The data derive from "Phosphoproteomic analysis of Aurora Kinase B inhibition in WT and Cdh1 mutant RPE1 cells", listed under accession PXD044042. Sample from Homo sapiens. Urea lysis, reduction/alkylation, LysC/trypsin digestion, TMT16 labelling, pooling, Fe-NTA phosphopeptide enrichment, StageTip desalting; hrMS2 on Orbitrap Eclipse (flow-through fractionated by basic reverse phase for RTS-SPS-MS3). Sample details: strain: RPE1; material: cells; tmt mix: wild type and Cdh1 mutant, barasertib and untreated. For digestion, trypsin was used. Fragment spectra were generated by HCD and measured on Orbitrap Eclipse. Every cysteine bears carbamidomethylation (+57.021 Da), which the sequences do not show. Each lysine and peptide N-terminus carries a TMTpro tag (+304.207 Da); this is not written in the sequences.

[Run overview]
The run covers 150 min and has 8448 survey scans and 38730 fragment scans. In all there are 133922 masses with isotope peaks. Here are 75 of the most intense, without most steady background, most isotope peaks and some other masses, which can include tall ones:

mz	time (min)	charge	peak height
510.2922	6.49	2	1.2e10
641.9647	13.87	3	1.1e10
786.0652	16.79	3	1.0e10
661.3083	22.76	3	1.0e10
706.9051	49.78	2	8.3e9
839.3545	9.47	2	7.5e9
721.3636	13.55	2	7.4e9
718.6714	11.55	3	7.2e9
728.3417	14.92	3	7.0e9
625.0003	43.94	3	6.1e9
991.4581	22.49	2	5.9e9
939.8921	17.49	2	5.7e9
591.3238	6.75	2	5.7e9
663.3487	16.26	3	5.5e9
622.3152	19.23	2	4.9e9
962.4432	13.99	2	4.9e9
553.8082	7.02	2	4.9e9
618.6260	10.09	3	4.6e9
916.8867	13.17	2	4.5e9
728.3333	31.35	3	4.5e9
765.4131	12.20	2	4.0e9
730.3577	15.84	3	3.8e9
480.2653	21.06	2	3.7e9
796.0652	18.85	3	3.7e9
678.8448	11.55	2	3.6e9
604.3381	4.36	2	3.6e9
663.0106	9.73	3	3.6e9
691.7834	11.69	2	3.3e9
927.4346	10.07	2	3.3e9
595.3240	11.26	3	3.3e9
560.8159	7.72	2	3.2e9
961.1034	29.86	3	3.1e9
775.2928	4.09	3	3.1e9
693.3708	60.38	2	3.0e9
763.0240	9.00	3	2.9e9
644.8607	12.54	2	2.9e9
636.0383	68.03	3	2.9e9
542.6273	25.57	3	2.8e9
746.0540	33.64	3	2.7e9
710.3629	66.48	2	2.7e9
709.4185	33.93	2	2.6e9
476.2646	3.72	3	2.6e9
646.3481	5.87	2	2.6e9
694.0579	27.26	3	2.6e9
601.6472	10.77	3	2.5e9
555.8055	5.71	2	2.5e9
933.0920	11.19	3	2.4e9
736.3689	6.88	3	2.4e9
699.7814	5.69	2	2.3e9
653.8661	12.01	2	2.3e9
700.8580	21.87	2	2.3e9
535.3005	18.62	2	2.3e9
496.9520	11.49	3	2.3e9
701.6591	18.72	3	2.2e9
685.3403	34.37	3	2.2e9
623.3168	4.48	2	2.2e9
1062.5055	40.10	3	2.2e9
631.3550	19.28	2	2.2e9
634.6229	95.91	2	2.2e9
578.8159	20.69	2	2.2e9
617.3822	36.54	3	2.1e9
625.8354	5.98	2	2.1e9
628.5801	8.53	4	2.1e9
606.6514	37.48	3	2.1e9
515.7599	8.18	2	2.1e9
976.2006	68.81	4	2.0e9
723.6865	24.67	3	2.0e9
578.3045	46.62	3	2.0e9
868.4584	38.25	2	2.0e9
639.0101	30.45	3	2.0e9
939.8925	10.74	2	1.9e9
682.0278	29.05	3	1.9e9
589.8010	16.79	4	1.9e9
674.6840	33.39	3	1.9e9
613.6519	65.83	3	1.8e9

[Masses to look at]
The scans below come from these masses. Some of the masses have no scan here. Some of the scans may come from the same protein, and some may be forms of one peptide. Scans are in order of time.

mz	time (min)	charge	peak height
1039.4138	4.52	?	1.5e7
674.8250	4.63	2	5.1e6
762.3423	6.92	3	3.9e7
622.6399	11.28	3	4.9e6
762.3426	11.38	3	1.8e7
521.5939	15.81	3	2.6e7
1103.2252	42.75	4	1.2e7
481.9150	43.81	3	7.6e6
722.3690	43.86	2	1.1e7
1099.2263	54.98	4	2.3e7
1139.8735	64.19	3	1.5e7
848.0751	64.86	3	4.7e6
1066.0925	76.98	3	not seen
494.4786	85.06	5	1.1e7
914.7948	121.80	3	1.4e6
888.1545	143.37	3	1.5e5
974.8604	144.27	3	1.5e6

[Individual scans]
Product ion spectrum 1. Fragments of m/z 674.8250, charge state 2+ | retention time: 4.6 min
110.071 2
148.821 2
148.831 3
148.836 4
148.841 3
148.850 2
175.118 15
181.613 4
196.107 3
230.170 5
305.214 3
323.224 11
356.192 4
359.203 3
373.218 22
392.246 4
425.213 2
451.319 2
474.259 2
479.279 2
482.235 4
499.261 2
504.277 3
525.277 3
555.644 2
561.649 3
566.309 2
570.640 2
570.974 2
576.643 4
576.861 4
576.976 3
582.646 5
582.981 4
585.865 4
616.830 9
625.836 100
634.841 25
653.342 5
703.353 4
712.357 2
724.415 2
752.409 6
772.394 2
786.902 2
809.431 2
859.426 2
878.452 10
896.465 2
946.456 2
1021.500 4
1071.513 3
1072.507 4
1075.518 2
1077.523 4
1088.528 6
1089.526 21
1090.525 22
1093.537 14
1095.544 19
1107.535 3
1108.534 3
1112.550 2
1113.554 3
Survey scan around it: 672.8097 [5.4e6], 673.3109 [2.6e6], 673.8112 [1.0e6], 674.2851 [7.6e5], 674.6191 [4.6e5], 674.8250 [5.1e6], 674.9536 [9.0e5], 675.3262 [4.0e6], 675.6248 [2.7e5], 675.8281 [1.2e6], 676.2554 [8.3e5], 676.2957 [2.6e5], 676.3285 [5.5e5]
Ranking:
- SSSSVGS[Phospho]PTR - 99%
Source protein: Protein TANC2 (TANC2, Q9HCD6)
Fragment matches:
* 175.118 = y1
* 373.218 = y3
* 392.246 = b1
* 479.279 = b2
* 566.309 = b3
* 653.342 = b4
* 752.409 = b5
* 809.431 = b6
* 356.192 = y3-NH3
* 499.261 = y5-H3PO4
* 772.394 = y8-H3PO4
* 859.426 = y9-H3PO4
* 878.452 = b7-H3PO4
* 724.415 = a5
* 625.836 = p-H3PO4^2+
* 305.214 = intact tag

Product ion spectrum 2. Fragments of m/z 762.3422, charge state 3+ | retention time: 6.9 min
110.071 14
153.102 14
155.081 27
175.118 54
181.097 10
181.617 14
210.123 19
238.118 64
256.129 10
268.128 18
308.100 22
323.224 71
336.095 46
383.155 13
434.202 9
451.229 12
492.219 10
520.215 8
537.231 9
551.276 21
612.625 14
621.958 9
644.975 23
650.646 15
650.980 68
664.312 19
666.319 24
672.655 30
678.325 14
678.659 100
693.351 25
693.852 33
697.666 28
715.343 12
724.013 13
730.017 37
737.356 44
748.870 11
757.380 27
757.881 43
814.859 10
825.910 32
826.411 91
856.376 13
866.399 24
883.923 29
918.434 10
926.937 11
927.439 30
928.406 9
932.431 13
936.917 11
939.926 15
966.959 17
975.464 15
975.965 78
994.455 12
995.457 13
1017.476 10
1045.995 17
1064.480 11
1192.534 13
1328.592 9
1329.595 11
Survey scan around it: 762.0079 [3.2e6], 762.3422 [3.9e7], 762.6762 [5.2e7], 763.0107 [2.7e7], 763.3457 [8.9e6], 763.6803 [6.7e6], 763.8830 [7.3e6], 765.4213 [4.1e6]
Ranking:
- PGT[Phospho]PSDHQSQEASQFER - 50%
- PGTPS[Phospho]DHQSQEASQFER - 35%
Source protein: GRB10-interacting GYF protein 2 (GIGYF2, Q6Y7W6), if the peptide is right
Fragment matches for the first candidate:
* 175.118 = y1
* 451.229 = y3
* 666.319 = y5
* 866.399 = y7
* 994.455 = y8
* 737.356 = b4
* 434.202 = y3-NH3
* 1328.592 = y11-H2O
* 110.071 = immonium H
* 995.457 = y8 M+1
* 1329.595 = y11-H2O M+1

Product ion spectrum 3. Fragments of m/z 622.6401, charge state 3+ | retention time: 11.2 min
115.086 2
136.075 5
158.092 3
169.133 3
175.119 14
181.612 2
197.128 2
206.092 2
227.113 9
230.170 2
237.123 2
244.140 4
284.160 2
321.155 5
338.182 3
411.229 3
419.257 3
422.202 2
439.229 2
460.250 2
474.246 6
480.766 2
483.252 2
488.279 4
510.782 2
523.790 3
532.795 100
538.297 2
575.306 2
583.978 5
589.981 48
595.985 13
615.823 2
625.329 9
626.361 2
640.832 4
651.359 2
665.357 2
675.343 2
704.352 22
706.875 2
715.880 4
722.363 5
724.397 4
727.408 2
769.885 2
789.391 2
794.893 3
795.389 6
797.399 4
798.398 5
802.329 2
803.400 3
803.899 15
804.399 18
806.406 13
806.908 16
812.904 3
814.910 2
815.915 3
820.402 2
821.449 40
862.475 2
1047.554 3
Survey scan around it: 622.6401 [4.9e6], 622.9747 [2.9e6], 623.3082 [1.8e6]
Ranking:
- NS[Phospho]TDSRPVSVTYR - 98%
Source protein: WD repeat-containing protein 20 (WDR20, Q8TBZ3)
Fragment matches:
* 175.119 = y1
* 338.182 = y2
* 439.229 = y3
* 538.297 = y4
* 625.329 = y5
* 724.397 = y6
* 821.449 = y7
* 411.229 = y7^2+
* 532.795 = y9^2+
* 640.832 = y11^2+
* 419.257 = b1
* 802.329 = b4
* 158.092 = y1-NH3
* 321.155 = y2-NH3
* 422.202 = y3-NH3
* 480.766 = y8-NH3^2+
* 1047.554 = y9-NH3
* 523.790 = y9-H2O^2+
* 675.343 = y12-H3PO4^2+
* 488.279 = b2-H3PO4
* 704.352 = b4-H3PO4
* 474.246 = b6-H3PO4^2+
* 615.823 = b9-H3PO4^2+
* 665.357 = b10-H3PO4^2+
* 715.880 = b11-H3PO4^2+
* 589.981 = p-H3PO4^3+
* 169.133 = internal PV-CO
* 197.128 = internal PV
* 244.140 = internal SR
* 284.160 = internal PVS
* 136.075 = immonium Y

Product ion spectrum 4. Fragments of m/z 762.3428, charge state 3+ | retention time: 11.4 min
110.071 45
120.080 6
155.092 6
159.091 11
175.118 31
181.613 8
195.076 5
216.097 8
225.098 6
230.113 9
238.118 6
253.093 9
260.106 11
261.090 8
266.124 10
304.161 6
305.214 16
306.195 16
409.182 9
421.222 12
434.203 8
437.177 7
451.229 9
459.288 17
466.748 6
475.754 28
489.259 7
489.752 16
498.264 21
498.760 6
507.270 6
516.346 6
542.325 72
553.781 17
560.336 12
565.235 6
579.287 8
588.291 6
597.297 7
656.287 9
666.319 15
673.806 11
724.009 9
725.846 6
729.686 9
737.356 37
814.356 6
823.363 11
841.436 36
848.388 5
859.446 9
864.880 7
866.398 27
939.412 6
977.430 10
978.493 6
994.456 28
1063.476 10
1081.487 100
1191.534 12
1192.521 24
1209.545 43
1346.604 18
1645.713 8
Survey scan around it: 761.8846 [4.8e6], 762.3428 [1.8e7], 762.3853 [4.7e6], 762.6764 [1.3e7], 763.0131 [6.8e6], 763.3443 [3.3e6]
Ranking:
- PGT[Phospho]PSDHQSQEASQFER - 90%
- PGTPS[Phospho]DHQSQEASQFER - 5%
Source protein: GRB10-interacting GYF protein 2 (GIGYF2, Q6Y7W6)
Fragment matches for the first candidate:
* 175.118 = y1
* 304.161 = y2
* 451.229 = y3
* 579.287 = y4
* 666.319 = y5
* 866.398 = y7
* 994.456 = y8
* 1081.487 = y9
* 1209.545 = y10
* 1346.604 = y11
* 673.806 = y11^2+
* 1645.713 = y14
* 823.363 = y14^2+
* 459.288 = b2
* 737.356 = b4
* 939.412 = b6
* 434.203 = y3-NH3
* 848.388 = y7-H2O
* 977.430 = y8-NH3
* 1063.476 = y9-H2O
* 1191.534 = y10-H2O
* 1192.521 = y10-NH3
* 814.356 = y14-H2O^2+
* 864.880 = y15-H3PO4^2+
* 542.325 = b3-H3PO4
* 841.436 = b6-H3PO4
* 978.493 = b7-H3PO4
* 489.752 = b7-H3PO4^2+
* 553.781 = b8-H3PO4^2+
* 597.297 = b9-H3PO4^2+
* 725.846 = b11-H3PO4^2+
* 729.686 = p-H3PO4^3+
* 216.097 = internal QS
* 225.098 = internal DH-CO
* 253.093 = internal DH
* 266.124 = internal HQ
* 437.177 = internal PSDH
* 565.235 = internal PSDHQ
* 110.071 = immonium H
* 120.080 = immonium F
* 305.214 = intact tag

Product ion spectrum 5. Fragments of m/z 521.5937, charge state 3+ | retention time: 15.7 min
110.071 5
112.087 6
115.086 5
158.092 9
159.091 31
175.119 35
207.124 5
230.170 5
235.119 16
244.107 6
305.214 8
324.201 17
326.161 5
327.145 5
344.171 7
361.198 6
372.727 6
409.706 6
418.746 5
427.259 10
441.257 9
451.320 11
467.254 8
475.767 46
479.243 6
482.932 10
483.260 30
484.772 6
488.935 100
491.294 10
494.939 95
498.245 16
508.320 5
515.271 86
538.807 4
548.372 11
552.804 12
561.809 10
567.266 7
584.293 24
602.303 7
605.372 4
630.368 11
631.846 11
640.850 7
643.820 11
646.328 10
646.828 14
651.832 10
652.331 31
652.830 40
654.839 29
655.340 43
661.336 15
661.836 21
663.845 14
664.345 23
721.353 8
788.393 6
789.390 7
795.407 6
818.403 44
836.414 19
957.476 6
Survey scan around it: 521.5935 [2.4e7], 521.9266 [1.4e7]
Ranking:
- WRPHS[Phospho]PGWR - 99%
Source protein: a variant or close relative of GRB10-interacting GYF protein 2 (GIGYF2, Q6Y7W6)
Fragment matches:
* 175.119 = y1
* 361.198 = y2
* 515.271 = y4
* 491.294 = b1
* 324.201 = b2^2+
* 372.727 = b3^2+
* 441.257 = b4^2+
* 158.092 = y1-NH3
* 344.171 = y2-NH3
* 498.245 = y4-NH3
* 584.293 = y5-H3PO4
* 721.353 = y6-H3PO4
* 818.403 = y7-H3PO4
* 409.706 = y7-H3PO4^2+
* 630.368 = b2-NH3
* 475.767 = b5-H3PO4^2+
* 552.804 = b7-H3PO4^2+
* 488.935 = p-H3PO4^3+
* 207.124 = internal PH-CO
* 235.119 = internal PH
* 244.107 = internal GW
* 110.071 = immonium H
* 112.087 = immonium R-NH3
* 159.091 = immonium W
* 305.214 = intact tag

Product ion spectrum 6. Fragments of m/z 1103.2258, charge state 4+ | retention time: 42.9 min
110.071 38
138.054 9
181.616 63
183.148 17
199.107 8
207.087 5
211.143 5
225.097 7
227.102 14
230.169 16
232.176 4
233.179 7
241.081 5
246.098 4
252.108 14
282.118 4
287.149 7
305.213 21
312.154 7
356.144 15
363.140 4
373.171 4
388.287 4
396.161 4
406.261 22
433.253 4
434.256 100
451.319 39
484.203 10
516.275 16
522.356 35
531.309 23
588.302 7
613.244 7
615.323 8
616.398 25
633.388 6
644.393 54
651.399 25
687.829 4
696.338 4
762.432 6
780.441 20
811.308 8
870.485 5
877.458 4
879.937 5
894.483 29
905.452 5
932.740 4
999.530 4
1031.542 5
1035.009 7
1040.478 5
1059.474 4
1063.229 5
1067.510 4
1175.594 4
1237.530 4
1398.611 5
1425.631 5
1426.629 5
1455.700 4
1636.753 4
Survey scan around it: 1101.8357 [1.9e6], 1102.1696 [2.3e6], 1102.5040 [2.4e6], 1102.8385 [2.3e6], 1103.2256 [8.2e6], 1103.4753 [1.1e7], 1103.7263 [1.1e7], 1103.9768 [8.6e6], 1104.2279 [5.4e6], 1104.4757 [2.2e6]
Ranking:
- EPIPEEQEM[Oxidation]DFRPVDEGEECS[Phospho]DSEGSHNEEAK - 80%
- EPIPEEQEM[Oxidation]DFRPVDEGEECSDS[Phospho]EGSHNEEAK - 10%
Source protein: GRB10-interacting GYF protein 2 (GIGYF2, Q6Y7W6)
Fragment matches for the first candidate:
* 451.319 = y1
* 522.356 = y2
* 651.399 = y3
* 780.441 = y4
* 894.483 = y5
* 1031.542 = y6
* 516.275 = y6^2+
* 1175.594 = y8
* 588.302 = y8^2+
* 696.338 = y10^2+
* 434.256 = b1
* 531.309 = b2
* 644.393 = b3
* 870.485 = b5
* 999.530 = b6
* 633.388 = y3-H2O
* 762.432 = y4-H2O
* 877.458 = y5-NH3
* 687.829 = y10-NH3^2+
* 406.261 = a1
* 616.398 = a3
* 183.148 = internal PI-CO
* 199.107 = internal PE-CO
* 207.087 = internal SH-H2O
* 211.143 = internal PI
* 225.097 = internal SH
* 227.102 = internal PE
* 252.108 = internal HN
* 282.118 = internal GSH
* 312.154 = internal PVD
* 356.144 = internal PEE
* 396.161 = internal GSHN
* 484.203 = internal PEEQ
* 613.244 = internal PEEQE
* 110.071 = immonium H
* 305.213 = intact tag

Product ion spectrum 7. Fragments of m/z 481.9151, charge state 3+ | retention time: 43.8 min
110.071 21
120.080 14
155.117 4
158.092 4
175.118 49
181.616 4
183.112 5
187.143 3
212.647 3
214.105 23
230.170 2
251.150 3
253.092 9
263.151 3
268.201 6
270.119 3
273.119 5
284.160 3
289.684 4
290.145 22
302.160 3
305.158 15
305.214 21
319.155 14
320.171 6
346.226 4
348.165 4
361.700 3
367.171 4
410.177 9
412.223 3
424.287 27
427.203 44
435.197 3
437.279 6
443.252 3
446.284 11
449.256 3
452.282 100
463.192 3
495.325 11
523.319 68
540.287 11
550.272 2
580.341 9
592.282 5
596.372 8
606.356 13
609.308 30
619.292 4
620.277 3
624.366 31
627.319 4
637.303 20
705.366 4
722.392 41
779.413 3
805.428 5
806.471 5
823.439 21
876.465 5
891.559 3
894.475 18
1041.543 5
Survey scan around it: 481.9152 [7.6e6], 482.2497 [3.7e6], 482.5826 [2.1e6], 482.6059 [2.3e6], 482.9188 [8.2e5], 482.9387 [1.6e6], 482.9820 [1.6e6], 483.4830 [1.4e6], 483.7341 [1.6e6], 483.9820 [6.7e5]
Ranking:
- FATLS[Phospho]LHDR - 99%
Source protein: WD repeat-containing protein 20 (WDR20, Q8TBZ3)
Fragment matches:
* 175.118 = y1
* 290.145 = y2
* 427.203 = y3
* 214.105 = y3^2+
* 540.287 = y4
* 452.282 = b1
* 523.319 = b2
* 624.366 = b3
* 158.092 = y1-NH3
* 273.119 = y2-NH3
* 410.177 = y3-NH3
* 609.308 = y5-H3PO4
* 305.158 = y5-H3PO4^2+
* 722.392 = y6-H3PO4
* 361.700 = y6-H3PO4^2+
* 823.439 = y7-H3PO4
* 412.223 = y7-H3PO4^2+
* 894.475 = y8-H3PO4
* 606.356 = b3-H2O
* 806.471 = b5-H3PO4
* 424.287 = a1
* 495.325 = a2
* 596.372 = a3
* 449.256 = p-H3PO4^3+
* 251.150 = internal LH
* 253.092 = internal HD
* 110.071 = immonium H
* 120.080 = immonium F
* 305.214 = intact tag

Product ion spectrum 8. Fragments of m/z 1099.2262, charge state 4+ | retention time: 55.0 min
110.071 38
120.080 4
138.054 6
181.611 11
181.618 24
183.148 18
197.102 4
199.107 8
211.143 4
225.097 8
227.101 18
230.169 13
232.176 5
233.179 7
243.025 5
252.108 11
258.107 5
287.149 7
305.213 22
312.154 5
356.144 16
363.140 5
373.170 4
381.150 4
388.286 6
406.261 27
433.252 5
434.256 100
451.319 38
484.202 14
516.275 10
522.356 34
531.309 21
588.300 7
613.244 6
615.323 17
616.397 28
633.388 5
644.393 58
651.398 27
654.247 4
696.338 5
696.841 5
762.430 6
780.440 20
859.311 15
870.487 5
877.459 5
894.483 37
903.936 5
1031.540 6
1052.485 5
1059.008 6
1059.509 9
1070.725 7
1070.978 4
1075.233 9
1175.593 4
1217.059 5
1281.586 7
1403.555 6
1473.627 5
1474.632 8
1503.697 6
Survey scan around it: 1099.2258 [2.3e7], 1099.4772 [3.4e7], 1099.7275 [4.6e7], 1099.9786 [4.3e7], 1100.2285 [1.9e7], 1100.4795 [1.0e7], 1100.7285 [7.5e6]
Ranking:
- EPIPEEQEMDFRPVDEGEECS[Phospho]DSEGSHNEEAK - 80%
- EPIPEEQEMDFRPVDEGEECSDS[Phospho]EGSHNEEAK - 10%
Source protein: GRB10-interacting GYF protein 2 (GIGYF2, Q6Y7W6)
Fragment matches for the first candidate:
* 451.319 = y1
* 522.356 = y2
* 651.398 = y3
* 780.440 = y4
* 894.483 = y5
* 1031.540 = y6
* 516.275 = y6^2+
* 1175.593 = y8
* 588.300 = y8^2+
* 696.338 = y10^2+
* 434.256 = b1
* 531.309 = b2
* 644.393 = b3
* 870.487 = b5
* 1059.008 = b15^2+
* 633.388 = y3-H2O
* 762.430 = y4-H2O
* 877.459 = y5-NH3
* 406.261 = a1
* 616.397 = a3
* 183.148 = internal PI-CO
* 197.102 = internal SH-CO
* 199.107 = internal PE-CO
* 211.143 = internal PI
* 225.097 = internal SH
* 227.101 = internal PE
* 252.108 = internal HN
* 258.107 = internal EQ
* 312.154 = internal PVD
* 356.144 = internal PEE
* 363.140 = internal HNE-H2O
* 381.150 = internal HNE
* 484.202 = internal PEEQ
* 613.244 = internal PEEQE
* 110.071 = immonium H
* 120.080 = immonium F
* 305.213 = intact tag
* 696.841 = y10^2+ M+1
* 1059.509 = b15^2+ M+1

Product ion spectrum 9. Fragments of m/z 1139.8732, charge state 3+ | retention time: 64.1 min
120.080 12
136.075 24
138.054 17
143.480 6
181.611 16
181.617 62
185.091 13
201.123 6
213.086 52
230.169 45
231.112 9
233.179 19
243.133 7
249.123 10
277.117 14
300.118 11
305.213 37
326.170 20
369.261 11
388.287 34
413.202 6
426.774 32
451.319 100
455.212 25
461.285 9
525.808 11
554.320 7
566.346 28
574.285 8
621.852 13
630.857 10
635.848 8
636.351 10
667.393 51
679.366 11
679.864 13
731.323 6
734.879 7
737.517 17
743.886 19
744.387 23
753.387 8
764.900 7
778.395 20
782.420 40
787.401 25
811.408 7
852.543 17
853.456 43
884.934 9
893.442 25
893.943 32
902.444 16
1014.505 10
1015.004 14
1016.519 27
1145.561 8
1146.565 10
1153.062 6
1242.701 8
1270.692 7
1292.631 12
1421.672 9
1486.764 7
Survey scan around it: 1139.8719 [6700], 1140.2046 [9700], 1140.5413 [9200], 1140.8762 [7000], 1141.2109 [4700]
Ranking:
- KDS[Phospho]EGYSESPDLEFEYADTDK - 99%
Source protein: Striatin-interacting protein 1 (STRIP1, Q5VSL9)
Fragment matches:
* 451.319 = y1
* 566.346 = y2
* 667.393 = y3
* 782.420 = y4
* 853.456 = y5
* 1016.519 = y6
* 1145.561 = y7
* 1292.631 = y8
* 1421.672 = y9
* 737.517 = b1
* 369.261 = b1^2+
* 852.543 = b2
* 426.774 = b2^2+
* 461.285 = b3-H3PO4^2+
* 525.808 = b4-H3PO4^2+
* 554.320 = b5-H3PO4^2+
* 1270.692 = b6-H3PO4
* 635.848 = b6-H3PO4^2+
* 679.366 = b7-H3PO4^2+
* 1486.764 = b8-H3PO4
* 743.886 = b8-H3PO4^2+
* 787.401 = b9-H3PO4^2+
* 893.442 = b11-H3PO4^2+
* 1014.505 = b13-H3PO4^2+
* 185.091 = internal SP
* 213.086 = internal PD
* 243.133 = internal LE
* 249.123 = internal EF-CO
* 277.117 = internal EF
* 300.118 = internal SPD
* 326.170 = internal PDL
* 413.202 = internal SPDL
* 455.212 = internal PDLE
* 731.323 = internal PDLEFE
* 120.080 = immonium F
* 136.075 = immonium Y
* 305.213 = intact tag
* 636.351 = b6-H3PO4^2+ M+1
* 679.864 = b7-H3PO4^2+ M+1
* 744.387 = b8-H3PO4^2+ M+1
* 893.943 = b11-H3PO4^2+ M+1
* 1015.004 = b13-H3PO4^2+ M+1
* 1146.565 = y7 M+1

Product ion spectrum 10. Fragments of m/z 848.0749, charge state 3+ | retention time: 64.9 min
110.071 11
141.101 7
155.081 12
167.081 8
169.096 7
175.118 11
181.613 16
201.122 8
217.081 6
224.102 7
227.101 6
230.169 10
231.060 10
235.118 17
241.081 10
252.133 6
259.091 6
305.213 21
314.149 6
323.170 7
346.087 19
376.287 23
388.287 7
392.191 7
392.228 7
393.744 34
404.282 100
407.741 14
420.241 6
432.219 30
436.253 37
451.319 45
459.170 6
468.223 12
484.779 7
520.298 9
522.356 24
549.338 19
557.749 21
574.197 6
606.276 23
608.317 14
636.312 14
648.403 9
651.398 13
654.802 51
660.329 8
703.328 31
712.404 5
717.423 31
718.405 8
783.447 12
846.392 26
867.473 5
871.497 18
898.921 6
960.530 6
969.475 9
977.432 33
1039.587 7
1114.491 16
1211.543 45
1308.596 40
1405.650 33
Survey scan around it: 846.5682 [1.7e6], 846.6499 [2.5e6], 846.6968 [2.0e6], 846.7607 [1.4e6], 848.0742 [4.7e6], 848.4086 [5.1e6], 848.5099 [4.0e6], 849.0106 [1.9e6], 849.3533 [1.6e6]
Ranking:
- VPFS[Phospho]PGPAPPPHMGELDQER - 99%
Source protein: GRB10-interacting GYF protein 2 (GIGYF2, Q6Y7W6)
Fragment matches:
* 175.118 = y1
* 432.219 = y3
* 660.329 = y5
* 846.392 = y7
* 977.432 = y8
* 1114.491 = y9
* 557.749 = y9^2+
* 1211.543 = y10
* 606.276 = y10^2+
* 1308.596 = y11
* 654.802 = y11^2+
* 1405.650 = y12
* 703.328 = y12^2+
* 404.282 = b1
* 648.403 = b3
* 969.475 = b6
* 898.921 = y17-H3PO4^2+
* 717.423 = b4-H3PO4
* 871.497 = b6-H3PO4
* 1039.587 = b8-H3PO4
* 376.287 = a1
* 141.101 = internal PA-CO
* 155.081 = internal PG
* 169.096 = internal PA
* 235.118 = internal PH
* 252.133 = internal PGP
* 323.170 = internal PGPA
* 110.071 = immonium H
* 305.213 = intact tag

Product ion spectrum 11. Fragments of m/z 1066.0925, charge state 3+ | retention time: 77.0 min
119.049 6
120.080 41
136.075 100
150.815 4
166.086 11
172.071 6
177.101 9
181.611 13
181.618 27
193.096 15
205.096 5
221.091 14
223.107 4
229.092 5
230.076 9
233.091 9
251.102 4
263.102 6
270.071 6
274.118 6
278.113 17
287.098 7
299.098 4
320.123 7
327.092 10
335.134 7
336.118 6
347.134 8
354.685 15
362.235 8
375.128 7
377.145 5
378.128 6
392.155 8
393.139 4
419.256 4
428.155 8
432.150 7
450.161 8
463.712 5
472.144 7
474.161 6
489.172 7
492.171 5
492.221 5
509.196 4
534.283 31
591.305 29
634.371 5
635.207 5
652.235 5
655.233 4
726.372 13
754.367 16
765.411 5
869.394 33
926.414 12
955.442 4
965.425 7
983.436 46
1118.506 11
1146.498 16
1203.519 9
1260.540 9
Ranking: none found

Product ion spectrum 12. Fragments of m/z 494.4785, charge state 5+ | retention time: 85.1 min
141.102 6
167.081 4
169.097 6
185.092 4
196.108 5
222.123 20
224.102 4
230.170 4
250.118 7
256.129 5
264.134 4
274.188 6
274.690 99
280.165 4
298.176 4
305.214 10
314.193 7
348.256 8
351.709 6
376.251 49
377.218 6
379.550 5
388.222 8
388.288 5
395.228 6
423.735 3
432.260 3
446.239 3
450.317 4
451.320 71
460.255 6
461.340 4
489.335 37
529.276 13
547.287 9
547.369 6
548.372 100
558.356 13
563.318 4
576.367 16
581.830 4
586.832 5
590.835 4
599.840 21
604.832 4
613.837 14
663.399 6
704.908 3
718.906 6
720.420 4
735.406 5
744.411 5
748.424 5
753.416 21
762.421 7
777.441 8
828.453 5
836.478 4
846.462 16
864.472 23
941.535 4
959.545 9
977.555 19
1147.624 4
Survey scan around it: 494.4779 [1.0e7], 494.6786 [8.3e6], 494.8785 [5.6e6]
Ranking:
- ALSSGGSITSPPLS[Phospho]PALPK - 55%
- ALSSGGSITS[Phospho]PPLSPALPK - 40%
Source protein: GRB10-interacting GYF protein 2 (GIGYF2, Q6Y7W6)
Fragment matches for the first candidate:
* 451.320 = y1
* 548.372 = y2
* 274.690 = y2^2+
* 846.462 = y13^2+
* 376.251 = b1
* 489.335 = b2
* 576.367 = b3
* 663.399 = b4
* 720.420 = b5
* 777.441 = b6
* 864.472 = b7
* 977.555 = b8
* 941.535 = y17-H3PO4^2+
* 558.356 = b3-H2O
* 959.545 = b8-H2O
* 1147.624 = b10-H2O
* 348.256 = a1
* 461.340 = a2
* 836.478 = a7
* 141.102 = internal PA-CO
* 167.081 = internal SP-H2O
* 169.097 = internal PA
* 185.092 = internal SP
* 395.228 = internal SPPL
* 305.214 = intact tag

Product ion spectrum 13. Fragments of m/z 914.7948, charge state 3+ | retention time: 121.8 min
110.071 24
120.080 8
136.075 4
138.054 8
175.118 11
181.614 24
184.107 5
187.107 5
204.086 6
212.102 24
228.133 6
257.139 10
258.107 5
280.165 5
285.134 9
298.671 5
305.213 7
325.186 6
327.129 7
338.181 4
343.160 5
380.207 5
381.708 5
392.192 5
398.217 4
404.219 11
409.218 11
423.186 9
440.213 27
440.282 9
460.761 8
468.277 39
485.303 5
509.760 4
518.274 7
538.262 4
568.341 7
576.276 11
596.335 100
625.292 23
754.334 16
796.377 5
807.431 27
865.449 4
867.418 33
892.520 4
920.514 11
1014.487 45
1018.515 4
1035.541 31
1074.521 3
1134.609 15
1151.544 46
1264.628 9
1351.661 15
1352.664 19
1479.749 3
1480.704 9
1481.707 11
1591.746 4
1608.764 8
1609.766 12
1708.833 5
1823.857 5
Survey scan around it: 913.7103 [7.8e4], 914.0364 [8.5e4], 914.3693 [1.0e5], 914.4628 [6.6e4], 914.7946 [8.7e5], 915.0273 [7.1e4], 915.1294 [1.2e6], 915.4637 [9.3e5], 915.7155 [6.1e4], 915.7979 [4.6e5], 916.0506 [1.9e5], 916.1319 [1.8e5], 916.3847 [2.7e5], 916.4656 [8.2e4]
Ranking:
- YQPNIDVQESIHFLESEFSR - 99%
Source protein: CD109 antigen (CD109, Q6YHK3)
Fragment matches:
* 175.118 = y1
* 409.218 = y3
* 538.262 = y4
* 625.292 = y5
* 754.334 = y6
* 867.418 = y7
* 1014.487 = y8
* 1151.544 = y9
* 576.276 = y9^2+
* 1264.628 = y10
* 1351.661 = y11
* 1480.704 = y12
* 1608.764 = y13
* 468.277 = b1
* 596.335 = b2
* 807.431 = b4
* 920.514 = b5
* 1035.541 = b6
* 1134.609 = b7
* 392.192 = y3-NH3
* 1591.746 = y13-NH3
* 796.377 = y13-NH3^2+
* 1018.515 = b6-NH3
* 440.282 = a1
* 568.341 = a2
* 892.520 = a5
* 184.107 = internal PN-CO
* 212.102 = internal PN
* 228.133 = internal NI
* 257.139 = internal HF-CO
* 258.107 = internal QE
* 285.134 = internal HF
* 325.186 = internal PNI
* 338.181 = internal SIH
* 343.160 = internal NID
* 398.217 = internal IHF
* 440.213 = internal PNID
* 110.071 = immonium H
* 120.080 = immonium F
* 136.075 = immonium Y
* 305.213 = intact tag
* 1352.664 = y11 M+1
* 1481.707 = y12 M+1
* 1609.766 = y13 M+1

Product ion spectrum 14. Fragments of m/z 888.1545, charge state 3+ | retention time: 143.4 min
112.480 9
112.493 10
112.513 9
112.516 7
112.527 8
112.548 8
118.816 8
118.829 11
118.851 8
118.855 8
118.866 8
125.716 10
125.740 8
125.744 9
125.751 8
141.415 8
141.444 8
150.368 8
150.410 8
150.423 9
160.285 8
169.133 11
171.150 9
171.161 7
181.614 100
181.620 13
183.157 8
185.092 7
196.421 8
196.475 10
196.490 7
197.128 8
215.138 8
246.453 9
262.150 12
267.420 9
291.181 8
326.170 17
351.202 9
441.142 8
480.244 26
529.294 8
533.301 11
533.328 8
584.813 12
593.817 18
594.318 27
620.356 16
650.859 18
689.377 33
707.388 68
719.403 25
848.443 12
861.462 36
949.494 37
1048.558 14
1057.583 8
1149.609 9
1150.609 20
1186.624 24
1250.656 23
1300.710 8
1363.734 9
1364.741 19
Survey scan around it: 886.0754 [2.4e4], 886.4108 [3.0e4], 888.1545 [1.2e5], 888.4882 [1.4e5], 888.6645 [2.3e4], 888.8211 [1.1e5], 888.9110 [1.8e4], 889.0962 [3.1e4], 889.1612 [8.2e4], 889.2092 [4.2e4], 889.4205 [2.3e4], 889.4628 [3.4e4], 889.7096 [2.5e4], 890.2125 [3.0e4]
Ranking:
- DLSSPGPVEILTTVTESVTGISR - 99%
Source protein: CD109 antigen (CD109, Q6YHK3)
Fragment matches:
* 262.150 = y2
* 533.301 = y5
* 719.403 = y7
* 848.443 = y8
* 949.494 = y9
* 1048.558 = y10
* 1149.609 = y11
* 1250.656 = y12
* 1363.734 = y13
* 533.328 = b2
* 620.356 = b3
* 707.388 = b4
* 861.462 = b6
* 1057.583 = b8
* 1186.624 = b9
* 351.202 = y7-H2O^2+
* 689.377 = b4-H2O
* 326.170 = internal PVE
* 480.244 = internal PGPVE

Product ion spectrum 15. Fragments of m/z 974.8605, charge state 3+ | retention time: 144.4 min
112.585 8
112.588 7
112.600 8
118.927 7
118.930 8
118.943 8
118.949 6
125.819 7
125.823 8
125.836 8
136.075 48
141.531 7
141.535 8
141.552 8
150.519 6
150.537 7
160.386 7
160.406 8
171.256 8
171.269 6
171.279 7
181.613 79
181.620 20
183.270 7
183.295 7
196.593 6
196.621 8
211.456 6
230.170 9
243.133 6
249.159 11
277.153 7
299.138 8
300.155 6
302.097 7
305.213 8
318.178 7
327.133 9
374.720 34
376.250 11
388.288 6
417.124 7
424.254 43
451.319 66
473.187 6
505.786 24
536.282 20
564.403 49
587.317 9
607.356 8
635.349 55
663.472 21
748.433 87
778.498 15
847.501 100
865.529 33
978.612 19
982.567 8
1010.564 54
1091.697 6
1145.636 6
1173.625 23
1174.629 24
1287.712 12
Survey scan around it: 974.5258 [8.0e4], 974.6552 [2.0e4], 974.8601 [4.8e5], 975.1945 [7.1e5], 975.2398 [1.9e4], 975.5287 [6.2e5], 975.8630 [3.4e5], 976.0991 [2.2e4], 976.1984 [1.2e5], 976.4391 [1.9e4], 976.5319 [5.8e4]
Ranking:
- ACVIVYYIEDDGEIISDVLK - 99%
Source protein: CD109 antigen (CD109, Q6YHK3)
Fragment matches:
* 451.319 = y1
* 564.403 = y2
* 663.472 = y3
* 778.498 = y4
* 865.529 = y5
* 978.612 = y6
* 1091.697 = y7
* 376.250 = b1
* 536.282 = b2
* 635.349 = b3
* 748.433 = b4
* 847.501 = b5
* 1010.564 = b6
* 1173.625 = b7
* 607.356 = a3
* 982.567 = a6
* 1145.636 = a7
* 243.133 = internal IE
* 249.159 = internal YI-CO
* 277.153 = internal YI
* 299.138 = internal YY-CO
* 300.155 = internal GEI
* 302.097 = internal DGE
* 327.133 = internal YY
* 417.124 = internal EDDG
* 473.187 = internal IEDD
* 136.075 = immonium Y
* 305.213 = intact tag
* 1174.629 = b7 M+1

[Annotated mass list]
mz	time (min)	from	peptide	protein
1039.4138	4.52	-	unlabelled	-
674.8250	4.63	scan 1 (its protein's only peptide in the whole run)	SSSSVGS[Phospho]PTR	TANC2 (rests on one peptide)
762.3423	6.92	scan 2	PGT[Phospho]PSDHQSQEASQFER (only a guess)	GIGYF2, if the peptide is right
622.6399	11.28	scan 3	NS[Phospho]TDSRPVSVTYR	WDR20
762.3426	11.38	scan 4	PGT[Phospho]PSDHQSQEASQFER (site uncertain)	GIGYF2
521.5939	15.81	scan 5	WRPHS[Phospho]PGWR	a variant or close relative of GIGYF2
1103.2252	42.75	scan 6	EPIPEEQEM[Oxidation]DFRPVDEGEECS[Phospho]DSEGSHNEEAK (site uncertain)	GIGYF2
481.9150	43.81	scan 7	FATLS[Phospho]LHDR	WDR20
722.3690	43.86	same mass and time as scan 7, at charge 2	FATLS[Phospho]LHDR	WDR20
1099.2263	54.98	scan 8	EPIPEEQEMDFRPVDEGEECS[Phospho]DSEGSHNEEAK (site uncertain)	GIGYF2
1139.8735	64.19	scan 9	KDS[Phospho]EGYSESPDLEFEYADTDK	STRIP1
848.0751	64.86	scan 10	VPFS[Phospho]PGPAPPPHMGELDQER	GIGYF2
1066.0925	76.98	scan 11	unlabelled	-
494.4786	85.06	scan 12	ALSSGGSITSPPLS[Phospho]PALPK (site uncertain)	GIGYF2
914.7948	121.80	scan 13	YQPNIDVQESIHFLESEFSR	CD109
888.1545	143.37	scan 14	DLSSPGPVEILTTVTESVTGISR	CD109
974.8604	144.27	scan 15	ACVIVYYIEDDGEIISDVLK	CD109

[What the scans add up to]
- Scans 3 and 7: 2 peptides of WD repeat-containing protein 20 (WDR20, Q8TBZ3). These scans cover residues 356-368 and 461-469 of its 569 residues.
- Scans 4, 5, 6, 8, 10 and 12: 5 peptides of GRB10-interacting GYF protein 2 (GIGYF2, Q6Y7W6) or of its close relatives. Scan 2 may belong here too.
- Scans 13, 14 and 15: 3 peptides of CD109 antigen (CD109, Q6YHK3). These scans cover residues 314-336, 529-548 and 1062-1081 of its 1445 residues.